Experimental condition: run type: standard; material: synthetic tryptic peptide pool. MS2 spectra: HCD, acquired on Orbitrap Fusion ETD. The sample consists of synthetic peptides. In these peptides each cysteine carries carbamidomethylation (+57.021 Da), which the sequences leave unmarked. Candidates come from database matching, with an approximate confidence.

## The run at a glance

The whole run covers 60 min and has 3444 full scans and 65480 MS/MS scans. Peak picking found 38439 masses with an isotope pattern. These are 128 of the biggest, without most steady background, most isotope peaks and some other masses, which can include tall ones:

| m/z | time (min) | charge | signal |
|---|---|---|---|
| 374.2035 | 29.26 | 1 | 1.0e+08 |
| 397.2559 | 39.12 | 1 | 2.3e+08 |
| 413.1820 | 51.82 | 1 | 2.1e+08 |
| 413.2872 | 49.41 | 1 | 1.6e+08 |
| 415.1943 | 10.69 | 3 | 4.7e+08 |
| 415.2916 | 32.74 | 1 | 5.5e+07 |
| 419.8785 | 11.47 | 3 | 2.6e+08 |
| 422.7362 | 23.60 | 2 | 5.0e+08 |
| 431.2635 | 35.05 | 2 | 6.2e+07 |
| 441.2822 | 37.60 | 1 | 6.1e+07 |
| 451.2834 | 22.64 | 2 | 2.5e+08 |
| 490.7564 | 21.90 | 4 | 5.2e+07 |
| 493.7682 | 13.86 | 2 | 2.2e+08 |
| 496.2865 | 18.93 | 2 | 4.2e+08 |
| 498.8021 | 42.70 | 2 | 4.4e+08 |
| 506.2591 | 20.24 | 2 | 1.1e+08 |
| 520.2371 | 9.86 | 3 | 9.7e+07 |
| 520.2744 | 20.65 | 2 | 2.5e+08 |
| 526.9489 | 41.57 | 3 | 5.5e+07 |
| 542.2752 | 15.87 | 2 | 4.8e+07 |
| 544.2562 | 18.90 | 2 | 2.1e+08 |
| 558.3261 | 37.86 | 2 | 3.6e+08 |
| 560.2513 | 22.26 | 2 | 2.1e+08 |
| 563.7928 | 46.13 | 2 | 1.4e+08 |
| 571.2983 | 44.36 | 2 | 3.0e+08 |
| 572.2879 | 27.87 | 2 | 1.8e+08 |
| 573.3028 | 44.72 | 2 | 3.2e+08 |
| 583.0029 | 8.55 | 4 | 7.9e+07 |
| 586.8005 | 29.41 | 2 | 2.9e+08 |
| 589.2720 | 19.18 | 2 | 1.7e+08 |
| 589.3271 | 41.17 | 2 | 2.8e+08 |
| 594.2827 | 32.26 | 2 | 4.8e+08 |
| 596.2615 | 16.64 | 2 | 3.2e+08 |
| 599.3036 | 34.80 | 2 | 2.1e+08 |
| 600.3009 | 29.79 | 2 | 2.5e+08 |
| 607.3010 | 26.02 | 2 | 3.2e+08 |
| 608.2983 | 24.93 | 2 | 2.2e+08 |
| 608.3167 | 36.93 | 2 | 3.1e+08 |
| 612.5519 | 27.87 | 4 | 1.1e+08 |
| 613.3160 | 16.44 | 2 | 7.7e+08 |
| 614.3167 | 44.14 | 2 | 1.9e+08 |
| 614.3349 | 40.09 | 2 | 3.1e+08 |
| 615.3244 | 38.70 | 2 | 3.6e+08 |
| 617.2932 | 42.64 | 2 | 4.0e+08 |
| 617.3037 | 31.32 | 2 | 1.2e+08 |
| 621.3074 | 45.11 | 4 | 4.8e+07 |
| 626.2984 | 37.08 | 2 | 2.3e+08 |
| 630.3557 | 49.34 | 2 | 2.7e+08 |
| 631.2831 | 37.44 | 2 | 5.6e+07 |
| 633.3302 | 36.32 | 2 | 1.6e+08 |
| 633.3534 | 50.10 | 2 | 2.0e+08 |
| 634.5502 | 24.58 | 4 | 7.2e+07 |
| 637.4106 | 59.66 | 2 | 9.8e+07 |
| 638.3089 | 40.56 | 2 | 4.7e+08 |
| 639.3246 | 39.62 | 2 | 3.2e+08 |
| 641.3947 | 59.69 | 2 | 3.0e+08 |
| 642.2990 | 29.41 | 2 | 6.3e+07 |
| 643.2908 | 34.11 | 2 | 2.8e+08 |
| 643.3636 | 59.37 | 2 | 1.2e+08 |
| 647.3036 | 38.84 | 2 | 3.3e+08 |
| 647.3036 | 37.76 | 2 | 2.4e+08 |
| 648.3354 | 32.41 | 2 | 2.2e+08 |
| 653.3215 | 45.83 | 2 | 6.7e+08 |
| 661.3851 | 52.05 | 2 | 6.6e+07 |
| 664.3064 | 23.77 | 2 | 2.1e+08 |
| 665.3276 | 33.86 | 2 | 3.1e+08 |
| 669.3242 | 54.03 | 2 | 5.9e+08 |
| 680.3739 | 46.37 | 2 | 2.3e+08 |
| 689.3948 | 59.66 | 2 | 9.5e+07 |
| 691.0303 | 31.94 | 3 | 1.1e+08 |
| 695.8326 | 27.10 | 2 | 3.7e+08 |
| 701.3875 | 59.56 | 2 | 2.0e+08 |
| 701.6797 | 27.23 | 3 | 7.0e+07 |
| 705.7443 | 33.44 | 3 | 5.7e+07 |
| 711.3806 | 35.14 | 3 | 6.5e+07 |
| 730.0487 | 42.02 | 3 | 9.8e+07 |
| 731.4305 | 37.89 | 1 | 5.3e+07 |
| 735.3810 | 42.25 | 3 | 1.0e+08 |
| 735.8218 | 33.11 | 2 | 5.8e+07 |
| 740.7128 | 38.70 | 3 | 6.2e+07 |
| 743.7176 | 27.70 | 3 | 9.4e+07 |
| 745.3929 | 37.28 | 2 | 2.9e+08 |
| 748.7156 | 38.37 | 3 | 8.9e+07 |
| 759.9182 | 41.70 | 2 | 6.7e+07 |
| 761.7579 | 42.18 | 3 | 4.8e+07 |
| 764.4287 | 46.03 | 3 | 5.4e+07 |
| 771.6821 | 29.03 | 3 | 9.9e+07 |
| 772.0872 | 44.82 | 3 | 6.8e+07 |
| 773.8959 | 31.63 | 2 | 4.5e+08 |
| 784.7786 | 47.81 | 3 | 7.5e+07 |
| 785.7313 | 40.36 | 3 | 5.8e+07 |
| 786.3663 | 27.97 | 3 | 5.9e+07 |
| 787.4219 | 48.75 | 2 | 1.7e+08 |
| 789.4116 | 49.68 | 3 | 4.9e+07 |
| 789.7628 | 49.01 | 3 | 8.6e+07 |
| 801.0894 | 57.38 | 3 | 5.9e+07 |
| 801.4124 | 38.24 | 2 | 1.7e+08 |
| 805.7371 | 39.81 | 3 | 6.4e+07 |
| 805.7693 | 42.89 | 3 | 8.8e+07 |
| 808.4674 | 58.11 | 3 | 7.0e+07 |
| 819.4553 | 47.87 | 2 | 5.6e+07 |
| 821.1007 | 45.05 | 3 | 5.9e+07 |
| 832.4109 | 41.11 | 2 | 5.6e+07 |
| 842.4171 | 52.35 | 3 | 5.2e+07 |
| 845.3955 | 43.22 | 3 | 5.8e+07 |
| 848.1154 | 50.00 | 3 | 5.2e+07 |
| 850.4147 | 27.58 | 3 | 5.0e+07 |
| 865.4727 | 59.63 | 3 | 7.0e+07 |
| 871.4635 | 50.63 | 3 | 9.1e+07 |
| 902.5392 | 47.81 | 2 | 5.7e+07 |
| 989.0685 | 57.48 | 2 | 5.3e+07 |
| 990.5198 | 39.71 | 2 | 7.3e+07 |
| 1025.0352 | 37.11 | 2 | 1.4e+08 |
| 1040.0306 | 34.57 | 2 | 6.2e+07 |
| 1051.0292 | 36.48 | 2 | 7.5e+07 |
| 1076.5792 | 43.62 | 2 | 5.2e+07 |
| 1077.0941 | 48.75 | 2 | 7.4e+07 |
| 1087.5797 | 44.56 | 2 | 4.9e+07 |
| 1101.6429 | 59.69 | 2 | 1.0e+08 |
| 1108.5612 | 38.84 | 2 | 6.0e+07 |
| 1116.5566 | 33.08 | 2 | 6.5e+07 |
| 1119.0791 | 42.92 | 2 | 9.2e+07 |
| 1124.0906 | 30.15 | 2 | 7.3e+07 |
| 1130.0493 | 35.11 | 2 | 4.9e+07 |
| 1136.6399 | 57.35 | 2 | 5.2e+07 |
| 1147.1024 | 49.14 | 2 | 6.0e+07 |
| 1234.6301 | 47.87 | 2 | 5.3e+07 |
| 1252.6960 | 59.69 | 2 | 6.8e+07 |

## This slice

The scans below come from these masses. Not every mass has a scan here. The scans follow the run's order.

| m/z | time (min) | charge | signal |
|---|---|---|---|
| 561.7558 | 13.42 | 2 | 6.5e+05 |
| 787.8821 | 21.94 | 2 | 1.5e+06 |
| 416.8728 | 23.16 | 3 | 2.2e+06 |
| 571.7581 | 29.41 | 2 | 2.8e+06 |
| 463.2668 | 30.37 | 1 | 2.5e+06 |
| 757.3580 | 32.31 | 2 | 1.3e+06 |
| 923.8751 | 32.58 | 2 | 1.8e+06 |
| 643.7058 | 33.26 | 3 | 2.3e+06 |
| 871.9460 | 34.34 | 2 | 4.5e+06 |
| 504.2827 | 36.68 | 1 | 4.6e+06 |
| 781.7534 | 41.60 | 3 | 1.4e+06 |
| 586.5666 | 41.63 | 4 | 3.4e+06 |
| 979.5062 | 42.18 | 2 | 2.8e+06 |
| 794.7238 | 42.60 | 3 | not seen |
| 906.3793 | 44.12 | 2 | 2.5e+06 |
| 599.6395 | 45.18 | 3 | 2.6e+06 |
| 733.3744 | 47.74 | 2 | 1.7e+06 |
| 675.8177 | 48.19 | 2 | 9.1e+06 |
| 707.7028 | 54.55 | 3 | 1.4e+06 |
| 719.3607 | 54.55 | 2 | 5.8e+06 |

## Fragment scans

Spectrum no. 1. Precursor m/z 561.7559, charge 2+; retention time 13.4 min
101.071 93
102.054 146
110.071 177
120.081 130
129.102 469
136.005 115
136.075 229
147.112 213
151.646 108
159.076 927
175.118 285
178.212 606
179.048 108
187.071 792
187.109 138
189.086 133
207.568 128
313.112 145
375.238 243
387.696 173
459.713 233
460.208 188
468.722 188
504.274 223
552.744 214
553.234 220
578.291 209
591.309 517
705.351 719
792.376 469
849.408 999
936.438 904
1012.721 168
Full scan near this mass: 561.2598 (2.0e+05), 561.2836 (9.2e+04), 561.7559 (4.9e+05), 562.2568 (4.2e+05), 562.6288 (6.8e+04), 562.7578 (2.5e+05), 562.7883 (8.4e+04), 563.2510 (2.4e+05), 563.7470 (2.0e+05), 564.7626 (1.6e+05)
Suggested sequence: DASGSNSESLR
How sure: 99%
Peak labels: 102.05 is imm E, 159.08 is a2+, 175.12 is y1+, 187.07 is b2+, 313.11 is b4-H2O+, 375.24 is y3+, 459.71 is y9-H2O++, 460.21 is y9-NH3++, 468.72 is y9++, 504.27 is y4+, 552.74 is precursor-H2O++, 591.31 is y5+, 705.35 is y6+, 792.38 is y7+, 849.41 is y8+, 936.44 is y9+

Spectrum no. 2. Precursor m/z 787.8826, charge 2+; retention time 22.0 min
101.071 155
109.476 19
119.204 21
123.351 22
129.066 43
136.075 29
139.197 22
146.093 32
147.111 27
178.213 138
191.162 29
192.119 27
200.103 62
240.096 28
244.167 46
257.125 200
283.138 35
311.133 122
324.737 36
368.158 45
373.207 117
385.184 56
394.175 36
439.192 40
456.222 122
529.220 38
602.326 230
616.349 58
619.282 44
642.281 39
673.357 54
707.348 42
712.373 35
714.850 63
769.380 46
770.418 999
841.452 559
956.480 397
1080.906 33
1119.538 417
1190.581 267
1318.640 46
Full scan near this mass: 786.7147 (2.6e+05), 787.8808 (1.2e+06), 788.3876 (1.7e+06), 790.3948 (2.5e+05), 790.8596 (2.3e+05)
Suggested sequence: GAQQAYDAPAPSRGSV
How sure: 99%
Peak labels: 101.07 is a2+, 129.07 is b2+, 136.08 is imm Y, 200.10 is int AQ, 240.10 is b3-NH3+, 257.13 is b3+, 368.16 is b4-NH3+, 385.18 is b4+, 439.19 is b5-NH3+, 456.22 is b5+, 602.33 is y6+, 619.28 is b6+, 673.36 is y7+, 714.85 is y14-H2O++, 770.42 is y8+, 841.45 is y9+, 956.48 is y10+, 1119.54 is y11+, 1190.58 is y12+, 1318.64 is y13+

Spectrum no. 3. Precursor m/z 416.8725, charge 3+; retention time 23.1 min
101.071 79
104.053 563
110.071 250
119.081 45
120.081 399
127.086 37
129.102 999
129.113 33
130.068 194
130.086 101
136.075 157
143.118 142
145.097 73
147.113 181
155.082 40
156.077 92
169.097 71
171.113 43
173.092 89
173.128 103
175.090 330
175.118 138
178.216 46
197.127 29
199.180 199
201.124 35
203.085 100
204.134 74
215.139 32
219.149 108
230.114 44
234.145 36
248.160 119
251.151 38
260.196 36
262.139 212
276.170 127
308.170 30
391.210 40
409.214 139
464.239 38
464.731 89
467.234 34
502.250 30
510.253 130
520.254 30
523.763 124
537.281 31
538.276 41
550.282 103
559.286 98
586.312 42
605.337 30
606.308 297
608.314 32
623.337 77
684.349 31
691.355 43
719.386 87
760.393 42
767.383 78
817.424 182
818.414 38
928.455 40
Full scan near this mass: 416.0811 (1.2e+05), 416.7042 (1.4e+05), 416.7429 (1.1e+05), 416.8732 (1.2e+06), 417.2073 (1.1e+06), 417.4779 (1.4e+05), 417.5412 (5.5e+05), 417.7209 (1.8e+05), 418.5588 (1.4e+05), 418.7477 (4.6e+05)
Suggested sequence: MATQGHLTFKD
How sure: 99%
Peak labels: 101.07 is imm Q, 104.05 is imm M, 110.07 is imm H, 120.08 is imm F, 145.10 is int AT-CO, 155.08 is int AT-H2O, 173.09 is int AT, 175.09 is a2+, 197.13 is int LT-H2O, 203.09 is b2+, 215.14 is int LT, 230.11 is int TQ, 251.15 is int HL, 262.14 is y2+, 276.17 is int FK, 308.17 is int GHL, 409.21 is y3+, 464.24 is y8-H2O++, 464.73 is y8-NH3++, 510.25 is y4+, 523.76 is y9++, 550.28 is y10-H2O++, 559.29 is y10++, 605.34 is y5-H2O+, 606.31 is y5-NH3+, 623.34 is y5+, 760.39 is y6+, 817.42 is y7+, 818.41 is y7+ 13C, 928.46 is y8-NH3+

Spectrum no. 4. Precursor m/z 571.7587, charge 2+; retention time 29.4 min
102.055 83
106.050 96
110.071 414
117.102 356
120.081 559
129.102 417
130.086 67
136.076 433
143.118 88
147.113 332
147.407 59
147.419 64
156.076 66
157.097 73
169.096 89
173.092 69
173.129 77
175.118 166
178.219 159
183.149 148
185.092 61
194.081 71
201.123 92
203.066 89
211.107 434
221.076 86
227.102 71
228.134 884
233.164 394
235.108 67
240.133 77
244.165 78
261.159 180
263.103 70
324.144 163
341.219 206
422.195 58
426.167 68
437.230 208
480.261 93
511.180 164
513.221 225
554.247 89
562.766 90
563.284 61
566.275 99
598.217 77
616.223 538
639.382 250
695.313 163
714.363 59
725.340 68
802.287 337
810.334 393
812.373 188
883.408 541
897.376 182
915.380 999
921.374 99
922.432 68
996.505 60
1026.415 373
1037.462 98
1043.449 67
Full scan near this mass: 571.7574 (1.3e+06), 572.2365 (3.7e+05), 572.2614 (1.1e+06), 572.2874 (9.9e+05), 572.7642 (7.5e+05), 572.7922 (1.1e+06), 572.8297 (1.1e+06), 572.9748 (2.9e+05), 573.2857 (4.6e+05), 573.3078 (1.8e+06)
Suggested sequence: VQLWHEEDS
How sure: 99%
Peak labels: 102.06 is imm E, 106.05 is y1+, 110.07 is imm H, 203.07 is y2-H2O+, 211.11 is b2-NH3+, 221.08 is y2+, 228.13 is b2+, 324.14 is int WH, 341.22 is b3+, 437.23 is int LWH, 511.18 is int HEED, 513.22 is y8-H2O++, 562.77 is precursor-H2O++, 566.28 is int LWHE, 598.22 is y5-H2O+, 616.22 is y5+, 802.29 is y6+, 897.38 is y7-H2O+, 915.38 is y7+, 922.43 is b7+, 1026.42 is y8-NH3+, 1037.46 is b8+, 1043.45 is y8+

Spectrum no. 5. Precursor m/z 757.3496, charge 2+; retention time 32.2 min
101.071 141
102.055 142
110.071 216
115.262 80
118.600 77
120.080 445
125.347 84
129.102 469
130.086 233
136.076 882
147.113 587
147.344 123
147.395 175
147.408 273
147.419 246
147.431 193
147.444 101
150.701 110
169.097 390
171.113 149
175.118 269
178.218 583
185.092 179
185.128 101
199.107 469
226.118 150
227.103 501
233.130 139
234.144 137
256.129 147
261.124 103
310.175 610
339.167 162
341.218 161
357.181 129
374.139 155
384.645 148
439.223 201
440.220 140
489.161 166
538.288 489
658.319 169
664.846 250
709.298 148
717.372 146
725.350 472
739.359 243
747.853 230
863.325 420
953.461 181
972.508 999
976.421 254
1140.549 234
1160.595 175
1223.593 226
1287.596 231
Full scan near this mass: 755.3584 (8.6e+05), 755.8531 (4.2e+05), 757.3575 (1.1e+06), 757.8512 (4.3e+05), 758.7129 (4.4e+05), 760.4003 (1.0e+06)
Suggested sequence: PEM[Oxidation]DTCIIVEYK
How sure: 99%
Peak labels: 102.06 is imm E, 129.10 is y1-H2O+, 130.09 is y1-NH3+, 136.08 is imm Y, 147.11 is y1+, 199.11 is a2+, 227.10 is b2+, 310.18 is y2+, 374.14 is b3+, 439.22 is y3+, 489.16 is b4+, 538.29 is y4+, 725.35 is precursor-CH4SO++, 863.33 is b7+, 976.42 is b8+, 1140.55 is y9+, 1223.59 is y10-CH4SO+, 1287.60 is y10+

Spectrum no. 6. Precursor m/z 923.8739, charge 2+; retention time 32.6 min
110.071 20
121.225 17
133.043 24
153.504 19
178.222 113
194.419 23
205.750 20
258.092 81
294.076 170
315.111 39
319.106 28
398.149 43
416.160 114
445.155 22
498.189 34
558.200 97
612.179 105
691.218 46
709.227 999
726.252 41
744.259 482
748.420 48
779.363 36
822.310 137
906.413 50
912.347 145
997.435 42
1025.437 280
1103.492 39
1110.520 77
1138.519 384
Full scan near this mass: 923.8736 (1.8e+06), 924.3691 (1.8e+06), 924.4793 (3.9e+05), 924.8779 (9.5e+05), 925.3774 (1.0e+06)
Suggested sequence: MDSHSGEPALLPCGTCD
How sure: 90%
Peak labels: 110.07 is imm H, 133.04 is imm C(cam), 258.09 is int PC, 294.08 is y2+, 315.11 is int PCG, 319.11 is int CGT, 416.16 is int PCGT, 558.20 is b5+, 612.18 is y5+, 691.22 is y6-H2O+, 709.23 is y6+, 726.25 is b7-H2O+, 744.26 is b7+, 822.31 is y7+, 912.35 is b9+, 997.44 is a10+, 1025.44 is b10+, 1103.49 is y10+, 1110.52 is a11+, 1138.52 is b11+

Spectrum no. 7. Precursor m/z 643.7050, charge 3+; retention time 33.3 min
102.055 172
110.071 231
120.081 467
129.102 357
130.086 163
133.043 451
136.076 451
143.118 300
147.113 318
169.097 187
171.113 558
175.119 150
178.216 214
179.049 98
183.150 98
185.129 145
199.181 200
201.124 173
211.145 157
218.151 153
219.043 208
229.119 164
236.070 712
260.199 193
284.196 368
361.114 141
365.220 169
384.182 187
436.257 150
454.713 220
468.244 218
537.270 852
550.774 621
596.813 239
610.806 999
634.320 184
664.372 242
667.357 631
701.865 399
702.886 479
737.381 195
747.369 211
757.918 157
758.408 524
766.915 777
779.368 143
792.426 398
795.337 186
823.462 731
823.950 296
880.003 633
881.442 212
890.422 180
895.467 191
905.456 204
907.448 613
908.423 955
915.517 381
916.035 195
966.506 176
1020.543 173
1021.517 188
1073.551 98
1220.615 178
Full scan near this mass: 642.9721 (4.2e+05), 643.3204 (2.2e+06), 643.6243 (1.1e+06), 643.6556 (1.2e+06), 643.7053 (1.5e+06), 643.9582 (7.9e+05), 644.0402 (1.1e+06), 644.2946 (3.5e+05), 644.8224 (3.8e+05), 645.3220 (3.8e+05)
Suggested sequence: VALLQAASTSKQQETLIK
How sure: 90%
Peak labels: 102.06 is imm E, 129.10 is y1-H2O+, 130.09 is y1-NH3+, 143.12 is a2+, 147.11 is y1+, 171.11 is b2+, 260.20 is y2+, 284.20 is b3+, 702.89 is y13++, 757.92 is y14-H2O++, 758.41 is y14-NH3++, 766.92 is y14++, 823.46 is y15++, 823.95 is y15++ 13C, 880.00 is y16++, 915.52 is y17++

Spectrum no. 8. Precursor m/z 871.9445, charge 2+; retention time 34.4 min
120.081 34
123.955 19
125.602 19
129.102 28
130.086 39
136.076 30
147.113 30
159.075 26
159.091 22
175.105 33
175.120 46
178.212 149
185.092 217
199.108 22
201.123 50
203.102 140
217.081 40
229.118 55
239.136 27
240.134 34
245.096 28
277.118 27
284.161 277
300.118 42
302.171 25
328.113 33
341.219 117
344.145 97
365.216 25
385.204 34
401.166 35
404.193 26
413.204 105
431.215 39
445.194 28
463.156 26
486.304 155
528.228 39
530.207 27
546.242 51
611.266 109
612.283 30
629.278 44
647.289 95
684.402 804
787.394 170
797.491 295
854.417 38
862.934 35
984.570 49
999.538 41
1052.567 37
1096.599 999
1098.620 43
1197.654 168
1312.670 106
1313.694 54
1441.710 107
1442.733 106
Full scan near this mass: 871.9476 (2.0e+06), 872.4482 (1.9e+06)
Suggested sequence: TTVEDTPSDIPTPTIR
How sure: 99%
Peak labels: 175.11 is a2+, 175.12 is y1+, 185.09 is b2-H2O+, 199.11 is int TP, 201.12 is int TV, 203.10 is b2+, 217.08 is int DT, 229.12 is int VE, 284.16 is b3-H2O+, 300.12 is int PSD, 302.17 is b3+, 344.15 is int VED, 401.17 is int DTPS, 413.20 is b4-H2O+, 431.22 is b4+, 445.19 is int TVED, 486.30 is y4+, 528.23 is b5-H2O+, 546.24 is b5+, 629.28 is b6-H2O+, 647.29 is b6+, 684.40 is y6+, 797.49 is y7+, 862.93 is precursor-H2O++, 999.54 is y9+, 1096.60 is y10+, 1197.65 is y11+, 1312.67 is y12+, 1313.69 is y12+ 13C, 1441.71 is y13+, 1442.73 is y13+ 13C

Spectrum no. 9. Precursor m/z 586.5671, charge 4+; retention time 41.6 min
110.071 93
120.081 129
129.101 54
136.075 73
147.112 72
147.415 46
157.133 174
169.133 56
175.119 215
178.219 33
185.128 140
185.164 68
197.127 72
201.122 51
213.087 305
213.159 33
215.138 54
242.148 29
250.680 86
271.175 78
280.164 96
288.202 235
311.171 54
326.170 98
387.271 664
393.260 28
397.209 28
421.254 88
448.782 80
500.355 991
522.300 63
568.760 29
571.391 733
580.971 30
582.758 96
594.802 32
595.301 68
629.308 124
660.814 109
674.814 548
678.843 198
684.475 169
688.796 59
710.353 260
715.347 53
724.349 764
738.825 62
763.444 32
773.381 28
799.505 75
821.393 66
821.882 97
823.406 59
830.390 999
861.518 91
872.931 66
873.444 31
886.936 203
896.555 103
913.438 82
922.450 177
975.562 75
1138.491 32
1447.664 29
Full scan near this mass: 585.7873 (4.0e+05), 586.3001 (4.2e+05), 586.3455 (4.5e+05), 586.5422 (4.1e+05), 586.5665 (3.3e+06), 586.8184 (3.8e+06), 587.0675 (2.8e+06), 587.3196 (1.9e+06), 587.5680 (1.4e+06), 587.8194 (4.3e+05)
Suggested sequence: AIVHTLQACHGCVPDLALVLR
How sure: 99%
Peak labels: 110.07 is imm H, 157.13 is a2+, 169.13 is int VP-CO, 175.12 is y1+, 185.13 is b2+, 185.16 is int IV-CO, 197.13 is int VP, 213.09 is int PD, 213.16 is int IV, 215.14 is int TL, 242.15 is int LQ, 250.68 is y4++, 271.18 is y2-NH3+, 288.20 is y2+, 326.17 is int PDL, 387.27 is y3+, 393.26 is a4+, 397.21 is int PDLA, 421.25 is b4+, 448.78 is y8++, 500.36 is y4+, 522.30 is b5+, 571.39 is y5+, 594.80 is b11++, 674.81 is b12++, 684.48 is y6+, 715.35 is b13-H2O++, 724.35 is b13++, 763.44 is b7+, 799.51 is y7+, 821.88 is b15-NH3++, 830.39 is b15++, 886.94 is b16++, 896.56 is y8+, 913.44 is b17-H2O++, 922.45 is b17++

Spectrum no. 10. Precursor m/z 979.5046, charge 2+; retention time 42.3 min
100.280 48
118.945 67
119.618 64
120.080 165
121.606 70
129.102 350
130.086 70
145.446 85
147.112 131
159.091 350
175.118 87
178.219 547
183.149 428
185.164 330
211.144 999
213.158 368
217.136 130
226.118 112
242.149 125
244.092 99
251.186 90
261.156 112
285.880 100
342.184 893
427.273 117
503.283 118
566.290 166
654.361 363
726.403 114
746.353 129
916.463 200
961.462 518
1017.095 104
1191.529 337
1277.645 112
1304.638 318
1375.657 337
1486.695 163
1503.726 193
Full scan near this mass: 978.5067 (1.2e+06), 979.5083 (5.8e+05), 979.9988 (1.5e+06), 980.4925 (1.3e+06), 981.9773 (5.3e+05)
Suggested sequence: PLMIQALTESQNEELNK
How sure: 90%
Peak labels: 129.10 is y1-H2O+, 130.09 is y1-NH3+, 147.11 is y1+, 183.15 is a2+, 211.14 is b2+, 242.15 is int IQ, 244.09 is int NE, 261.16 is y2+, 342.18 is b3+, 503.28 is y4+, 566.29 is b5-NH3+, 654.36 is b6+, 746.35 is y6+, 961.46 is y8+, 1191.53 is y10+, 1304.64 is y11+, 1375.66 is y12+, 1486.70 is y13-NH3+, 1503.73 is y13+

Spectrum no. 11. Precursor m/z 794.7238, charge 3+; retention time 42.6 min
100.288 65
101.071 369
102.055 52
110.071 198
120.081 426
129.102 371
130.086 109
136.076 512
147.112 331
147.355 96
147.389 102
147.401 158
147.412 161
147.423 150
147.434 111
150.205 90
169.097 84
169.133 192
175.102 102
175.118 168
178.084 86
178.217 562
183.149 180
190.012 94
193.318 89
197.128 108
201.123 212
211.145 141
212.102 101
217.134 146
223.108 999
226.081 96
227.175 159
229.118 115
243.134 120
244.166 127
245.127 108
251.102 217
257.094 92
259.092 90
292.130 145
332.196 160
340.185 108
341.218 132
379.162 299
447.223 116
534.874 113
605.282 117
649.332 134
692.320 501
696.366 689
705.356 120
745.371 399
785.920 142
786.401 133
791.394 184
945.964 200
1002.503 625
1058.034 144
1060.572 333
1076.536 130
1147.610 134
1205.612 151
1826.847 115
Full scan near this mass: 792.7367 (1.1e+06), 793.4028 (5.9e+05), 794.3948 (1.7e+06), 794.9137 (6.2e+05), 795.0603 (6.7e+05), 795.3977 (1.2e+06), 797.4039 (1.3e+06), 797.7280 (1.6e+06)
Suggested sequence: SYQLSSNLHFSLDVVSGTDGQK
How sure: 99%
Peak labels: 101.07 is imm Q, 110.07 is imm H, 120.08 is imm F, 129.10 is y1-H2O+, 130.09 is y1-NH3+, 136.08 is imm Y, 147.11 is y1+, 201.12 is int LS, 223.11 is a2+, 229.12 is int LD, 251.10 is b2+, 292.13 is int YQ, 332.20 is y3+, 379.16 is b3+, 447.22 is y4+, 605.28 is y6+, 692.32 is y7+, 745.37 is y14++, 791.39 is y8+, 945.96 is y18++, 1002.50 is y19++, 1058.03 is y20-NH3++, 1205.61 is y12+

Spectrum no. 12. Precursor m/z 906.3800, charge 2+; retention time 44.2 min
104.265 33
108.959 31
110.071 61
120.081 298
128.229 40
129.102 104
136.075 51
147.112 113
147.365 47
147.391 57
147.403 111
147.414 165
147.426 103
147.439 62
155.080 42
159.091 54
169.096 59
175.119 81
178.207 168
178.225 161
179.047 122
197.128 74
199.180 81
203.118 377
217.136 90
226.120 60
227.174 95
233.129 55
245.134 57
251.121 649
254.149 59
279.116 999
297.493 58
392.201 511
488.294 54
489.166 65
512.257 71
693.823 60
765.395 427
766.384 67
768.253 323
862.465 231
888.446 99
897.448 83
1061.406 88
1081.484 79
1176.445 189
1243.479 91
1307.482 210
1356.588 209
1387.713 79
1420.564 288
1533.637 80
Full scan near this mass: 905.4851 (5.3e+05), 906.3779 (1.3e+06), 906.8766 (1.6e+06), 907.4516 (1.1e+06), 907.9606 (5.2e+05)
Suggested sequence: FMILMDGVHPEM[Oxidation]DTC
How sure: 99%
Peak labels: 110.07 is imm H, 120.08 is imm F, 179.05 is y1+, 199.18 is int IL-CO, 217.14 is int MI-CO, 227.17 is int IL, 245.13 is int MI, 251.12 is a2+, 279.12 is b2+, 392.20 is b3+, 489.17 is int PEM[Oxidation]D, 768.25 is y6+, 1061.41 is y9+, 1176.45 is y10+, 1243.48 is y11-CH4SO+, 1307.48 is y11+, 1420.56 is y12+, 1533.64 is y13+

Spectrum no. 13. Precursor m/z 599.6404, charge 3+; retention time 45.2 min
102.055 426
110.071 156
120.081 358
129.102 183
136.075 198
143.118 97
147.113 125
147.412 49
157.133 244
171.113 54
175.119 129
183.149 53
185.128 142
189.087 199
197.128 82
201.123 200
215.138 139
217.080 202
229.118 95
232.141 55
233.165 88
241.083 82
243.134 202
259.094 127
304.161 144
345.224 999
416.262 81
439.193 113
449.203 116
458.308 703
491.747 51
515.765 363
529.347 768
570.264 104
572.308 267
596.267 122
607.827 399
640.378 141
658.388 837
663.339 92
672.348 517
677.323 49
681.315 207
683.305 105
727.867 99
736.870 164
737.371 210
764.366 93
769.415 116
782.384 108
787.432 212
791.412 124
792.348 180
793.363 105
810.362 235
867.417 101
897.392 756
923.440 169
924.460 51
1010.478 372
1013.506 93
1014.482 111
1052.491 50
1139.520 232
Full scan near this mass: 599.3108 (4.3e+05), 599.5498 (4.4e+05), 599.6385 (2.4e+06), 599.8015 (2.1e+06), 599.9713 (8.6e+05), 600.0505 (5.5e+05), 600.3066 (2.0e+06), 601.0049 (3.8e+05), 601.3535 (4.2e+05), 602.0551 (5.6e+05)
Suggested sequence: SELEHSVDLEEALGRL
How sure: 99%
Peak labels: 102.06 is imm E, 110.07 is imm H, 143.12 is int LG-CO, 157.13 is int AL-CO, 171.11 is int LG, 185.13 is int AL, 189.09 is a2+, 201.12 is int DL-CO, 215.14 is int EL-CO, 217.08 is b2+, 229.12 is int DL, 241.08 is int EE-H2O, 243.13 is int EL, 259.09 is int EE, 345.22 is y3+, 439.19 is int HSVD, 449.20 is b8++, 458.31 is y4+, 529.35 is y5+, 570.26 is b10++, 596.27 is b5+, 640.38 is y6-H2O+, 658.39 is y6+, 683.31 is b6+, 769.42 is y7-H2O+, 787.43 is y7+, 897.39 is b8+, 1010.48 is b9+, 1139.52 is b10+

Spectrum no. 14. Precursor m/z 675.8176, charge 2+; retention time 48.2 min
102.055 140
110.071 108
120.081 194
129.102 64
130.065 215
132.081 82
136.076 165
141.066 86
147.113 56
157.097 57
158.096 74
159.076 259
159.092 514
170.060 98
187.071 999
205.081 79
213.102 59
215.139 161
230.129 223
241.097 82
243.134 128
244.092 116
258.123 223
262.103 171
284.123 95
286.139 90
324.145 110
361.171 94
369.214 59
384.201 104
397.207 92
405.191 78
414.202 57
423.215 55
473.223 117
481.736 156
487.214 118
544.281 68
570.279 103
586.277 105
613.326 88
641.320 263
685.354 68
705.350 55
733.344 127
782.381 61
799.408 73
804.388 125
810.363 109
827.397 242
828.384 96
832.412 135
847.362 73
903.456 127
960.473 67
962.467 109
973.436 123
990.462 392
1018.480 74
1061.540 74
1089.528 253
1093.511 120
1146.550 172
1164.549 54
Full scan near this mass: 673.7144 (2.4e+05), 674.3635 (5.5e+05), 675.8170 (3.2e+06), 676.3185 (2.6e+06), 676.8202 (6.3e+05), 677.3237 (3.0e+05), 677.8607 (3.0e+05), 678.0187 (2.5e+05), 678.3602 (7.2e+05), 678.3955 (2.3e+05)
Suggested sequence: WAFVHWYVGEG
How sure: 99%
Peak labels: 102.06 is imm E, 110.07 is imm H, 120.08 is imm F, 129.10 is int VG-CO, 136.08 is imm Y, 157.10 is int VG, 159.09 is imm W, 187.07 is y2-H2O+, 205.08 is y2+, 230.13 is a2+, 244.09 is y3-H2O+, 258.12 is b2+, 262.10 is y3+, 286.14 is int VGE, 324.15 is int HW, 361.17 is y4+, 384.20 is int FVH, 405.19 is b3+, 414.20 is b6++, 423.22 is int VHW, 487.21 is int HWY, 570.28 is int FVHW, 586.28 is int VHWY, 613.33 is a5+, 641.32 is b5+, 799.41 is a6+, 827.40 is b6+, 962.47 is a7+, 990.46 is b7+, 1061.54 is a8+, 1089.53 is b8+, 1093.51 is y9+, 1146.55 is b9+, 1164.55 is y10+

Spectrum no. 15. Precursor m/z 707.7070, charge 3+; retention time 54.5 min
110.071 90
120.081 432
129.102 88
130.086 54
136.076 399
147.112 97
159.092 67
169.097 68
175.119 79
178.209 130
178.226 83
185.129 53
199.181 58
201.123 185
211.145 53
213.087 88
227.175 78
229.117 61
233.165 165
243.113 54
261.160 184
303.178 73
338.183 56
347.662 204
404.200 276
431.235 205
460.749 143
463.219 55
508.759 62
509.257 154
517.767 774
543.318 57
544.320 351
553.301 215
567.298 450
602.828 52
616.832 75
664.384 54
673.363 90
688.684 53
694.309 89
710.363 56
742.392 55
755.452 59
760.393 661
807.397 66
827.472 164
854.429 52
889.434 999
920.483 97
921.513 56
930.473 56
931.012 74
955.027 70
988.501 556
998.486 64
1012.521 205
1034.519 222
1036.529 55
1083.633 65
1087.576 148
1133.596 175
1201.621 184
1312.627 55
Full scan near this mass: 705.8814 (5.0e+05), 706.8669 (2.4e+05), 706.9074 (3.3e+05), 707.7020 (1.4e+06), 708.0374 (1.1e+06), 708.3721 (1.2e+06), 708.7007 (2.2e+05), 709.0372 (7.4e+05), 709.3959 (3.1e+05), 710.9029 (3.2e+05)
Suggested sequence: WSIPTILEFNLFGIPM[Oxidation]VGA
How sure: 55%
Peak labels: 120.08 is imm F, 159.09 is imm W, 567.30 is b5-H2O+, 807.40 is y8+, 920.48 is y9+, 1034.52 is y10+, 1087.58 is b9+, 1201.62 is b10+

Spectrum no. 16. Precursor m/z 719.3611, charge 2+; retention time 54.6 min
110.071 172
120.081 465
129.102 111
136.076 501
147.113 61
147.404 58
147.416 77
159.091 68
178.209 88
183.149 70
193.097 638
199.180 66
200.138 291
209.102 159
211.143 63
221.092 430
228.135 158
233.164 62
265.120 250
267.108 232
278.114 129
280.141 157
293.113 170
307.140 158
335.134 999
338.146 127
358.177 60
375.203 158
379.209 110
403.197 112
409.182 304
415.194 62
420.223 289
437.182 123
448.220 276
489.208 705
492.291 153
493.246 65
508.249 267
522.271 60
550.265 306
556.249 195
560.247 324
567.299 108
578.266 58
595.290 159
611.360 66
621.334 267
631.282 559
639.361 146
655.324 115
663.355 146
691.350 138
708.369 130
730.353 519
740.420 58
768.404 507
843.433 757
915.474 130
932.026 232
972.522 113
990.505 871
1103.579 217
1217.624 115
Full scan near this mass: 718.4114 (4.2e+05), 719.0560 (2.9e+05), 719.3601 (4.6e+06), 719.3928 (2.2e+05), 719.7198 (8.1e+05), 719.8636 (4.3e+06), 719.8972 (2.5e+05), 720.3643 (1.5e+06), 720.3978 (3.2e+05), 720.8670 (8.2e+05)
Suggested sequence: GYNLFLVAAHEFG
How sure: 99%
Peak labels: 110.07 is imm H, 120.08 is imm F, 136.08 is imm Y, 193.10 is a2+, 200.14 is int NL-CO, 209.10 is int AH, 221.09 is b2+, 228.14 is int NL, 267.11 is int HE, 278.11 is int YN, 280.14 is int AAH, 307.14 is a3+, 335.13 is b3+, 338.15 is int AHE, 375.20 is int NLF, 379.21 is int VAAH, 409.18 is int AAHE, 420.22 is a4+, 448.22 is b4+, 489.21 is y4+, 560.25 is y5+, 567.30 is a5+, 578.27 is b5-NH3+, 595.29 is b5+, 631.28 is y6+, 691.35 is b6-NH3+, 708.37 is b6+, 730.35 is y7+, 843.43 is y8+, 990.51 is y9+, 1103.58 is y10+, 1217.62 is y11+

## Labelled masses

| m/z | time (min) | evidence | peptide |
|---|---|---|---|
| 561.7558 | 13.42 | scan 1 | DASGSNSESLR |
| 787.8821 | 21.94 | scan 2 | GAQQAYDAPAPSRGSV |
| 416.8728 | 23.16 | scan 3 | MATQGHLTFKD |
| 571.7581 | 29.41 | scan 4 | VQLWHEEDS |
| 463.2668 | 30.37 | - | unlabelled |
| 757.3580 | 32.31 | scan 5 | PEM[Oxidation]DTCIIVEYK |
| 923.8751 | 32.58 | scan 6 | MDSHSGEPALLPCGTCD |
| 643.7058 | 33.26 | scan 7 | VALLQAASTSKQQETLIK |
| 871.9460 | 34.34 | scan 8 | TTVEDTPSDIPTPTIR |
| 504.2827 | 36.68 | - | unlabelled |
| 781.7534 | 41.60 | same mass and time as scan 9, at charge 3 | AIVHTLQACHGCVPDLALVLR |
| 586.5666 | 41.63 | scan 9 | AIVHTLQACHGCVPDLALVLR |
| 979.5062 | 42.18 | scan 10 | PLMIQALTESQNEELNK |
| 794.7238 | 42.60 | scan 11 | SYQLSSNLHFSLDVVSGTDGQK |
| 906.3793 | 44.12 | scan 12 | FMILMDGVHPEM[Oxidation]DTC |
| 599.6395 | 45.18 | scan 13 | SELEHSVDLEEALGRL |
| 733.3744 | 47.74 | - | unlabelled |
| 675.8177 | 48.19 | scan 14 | WAFVHWYVGEG |
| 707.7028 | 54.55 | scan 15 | WSIPTILEFNLFGIPM[Oxidation]VGA (uncertain) |
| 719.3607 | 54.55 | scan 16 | GYNLFLVAAHEFG |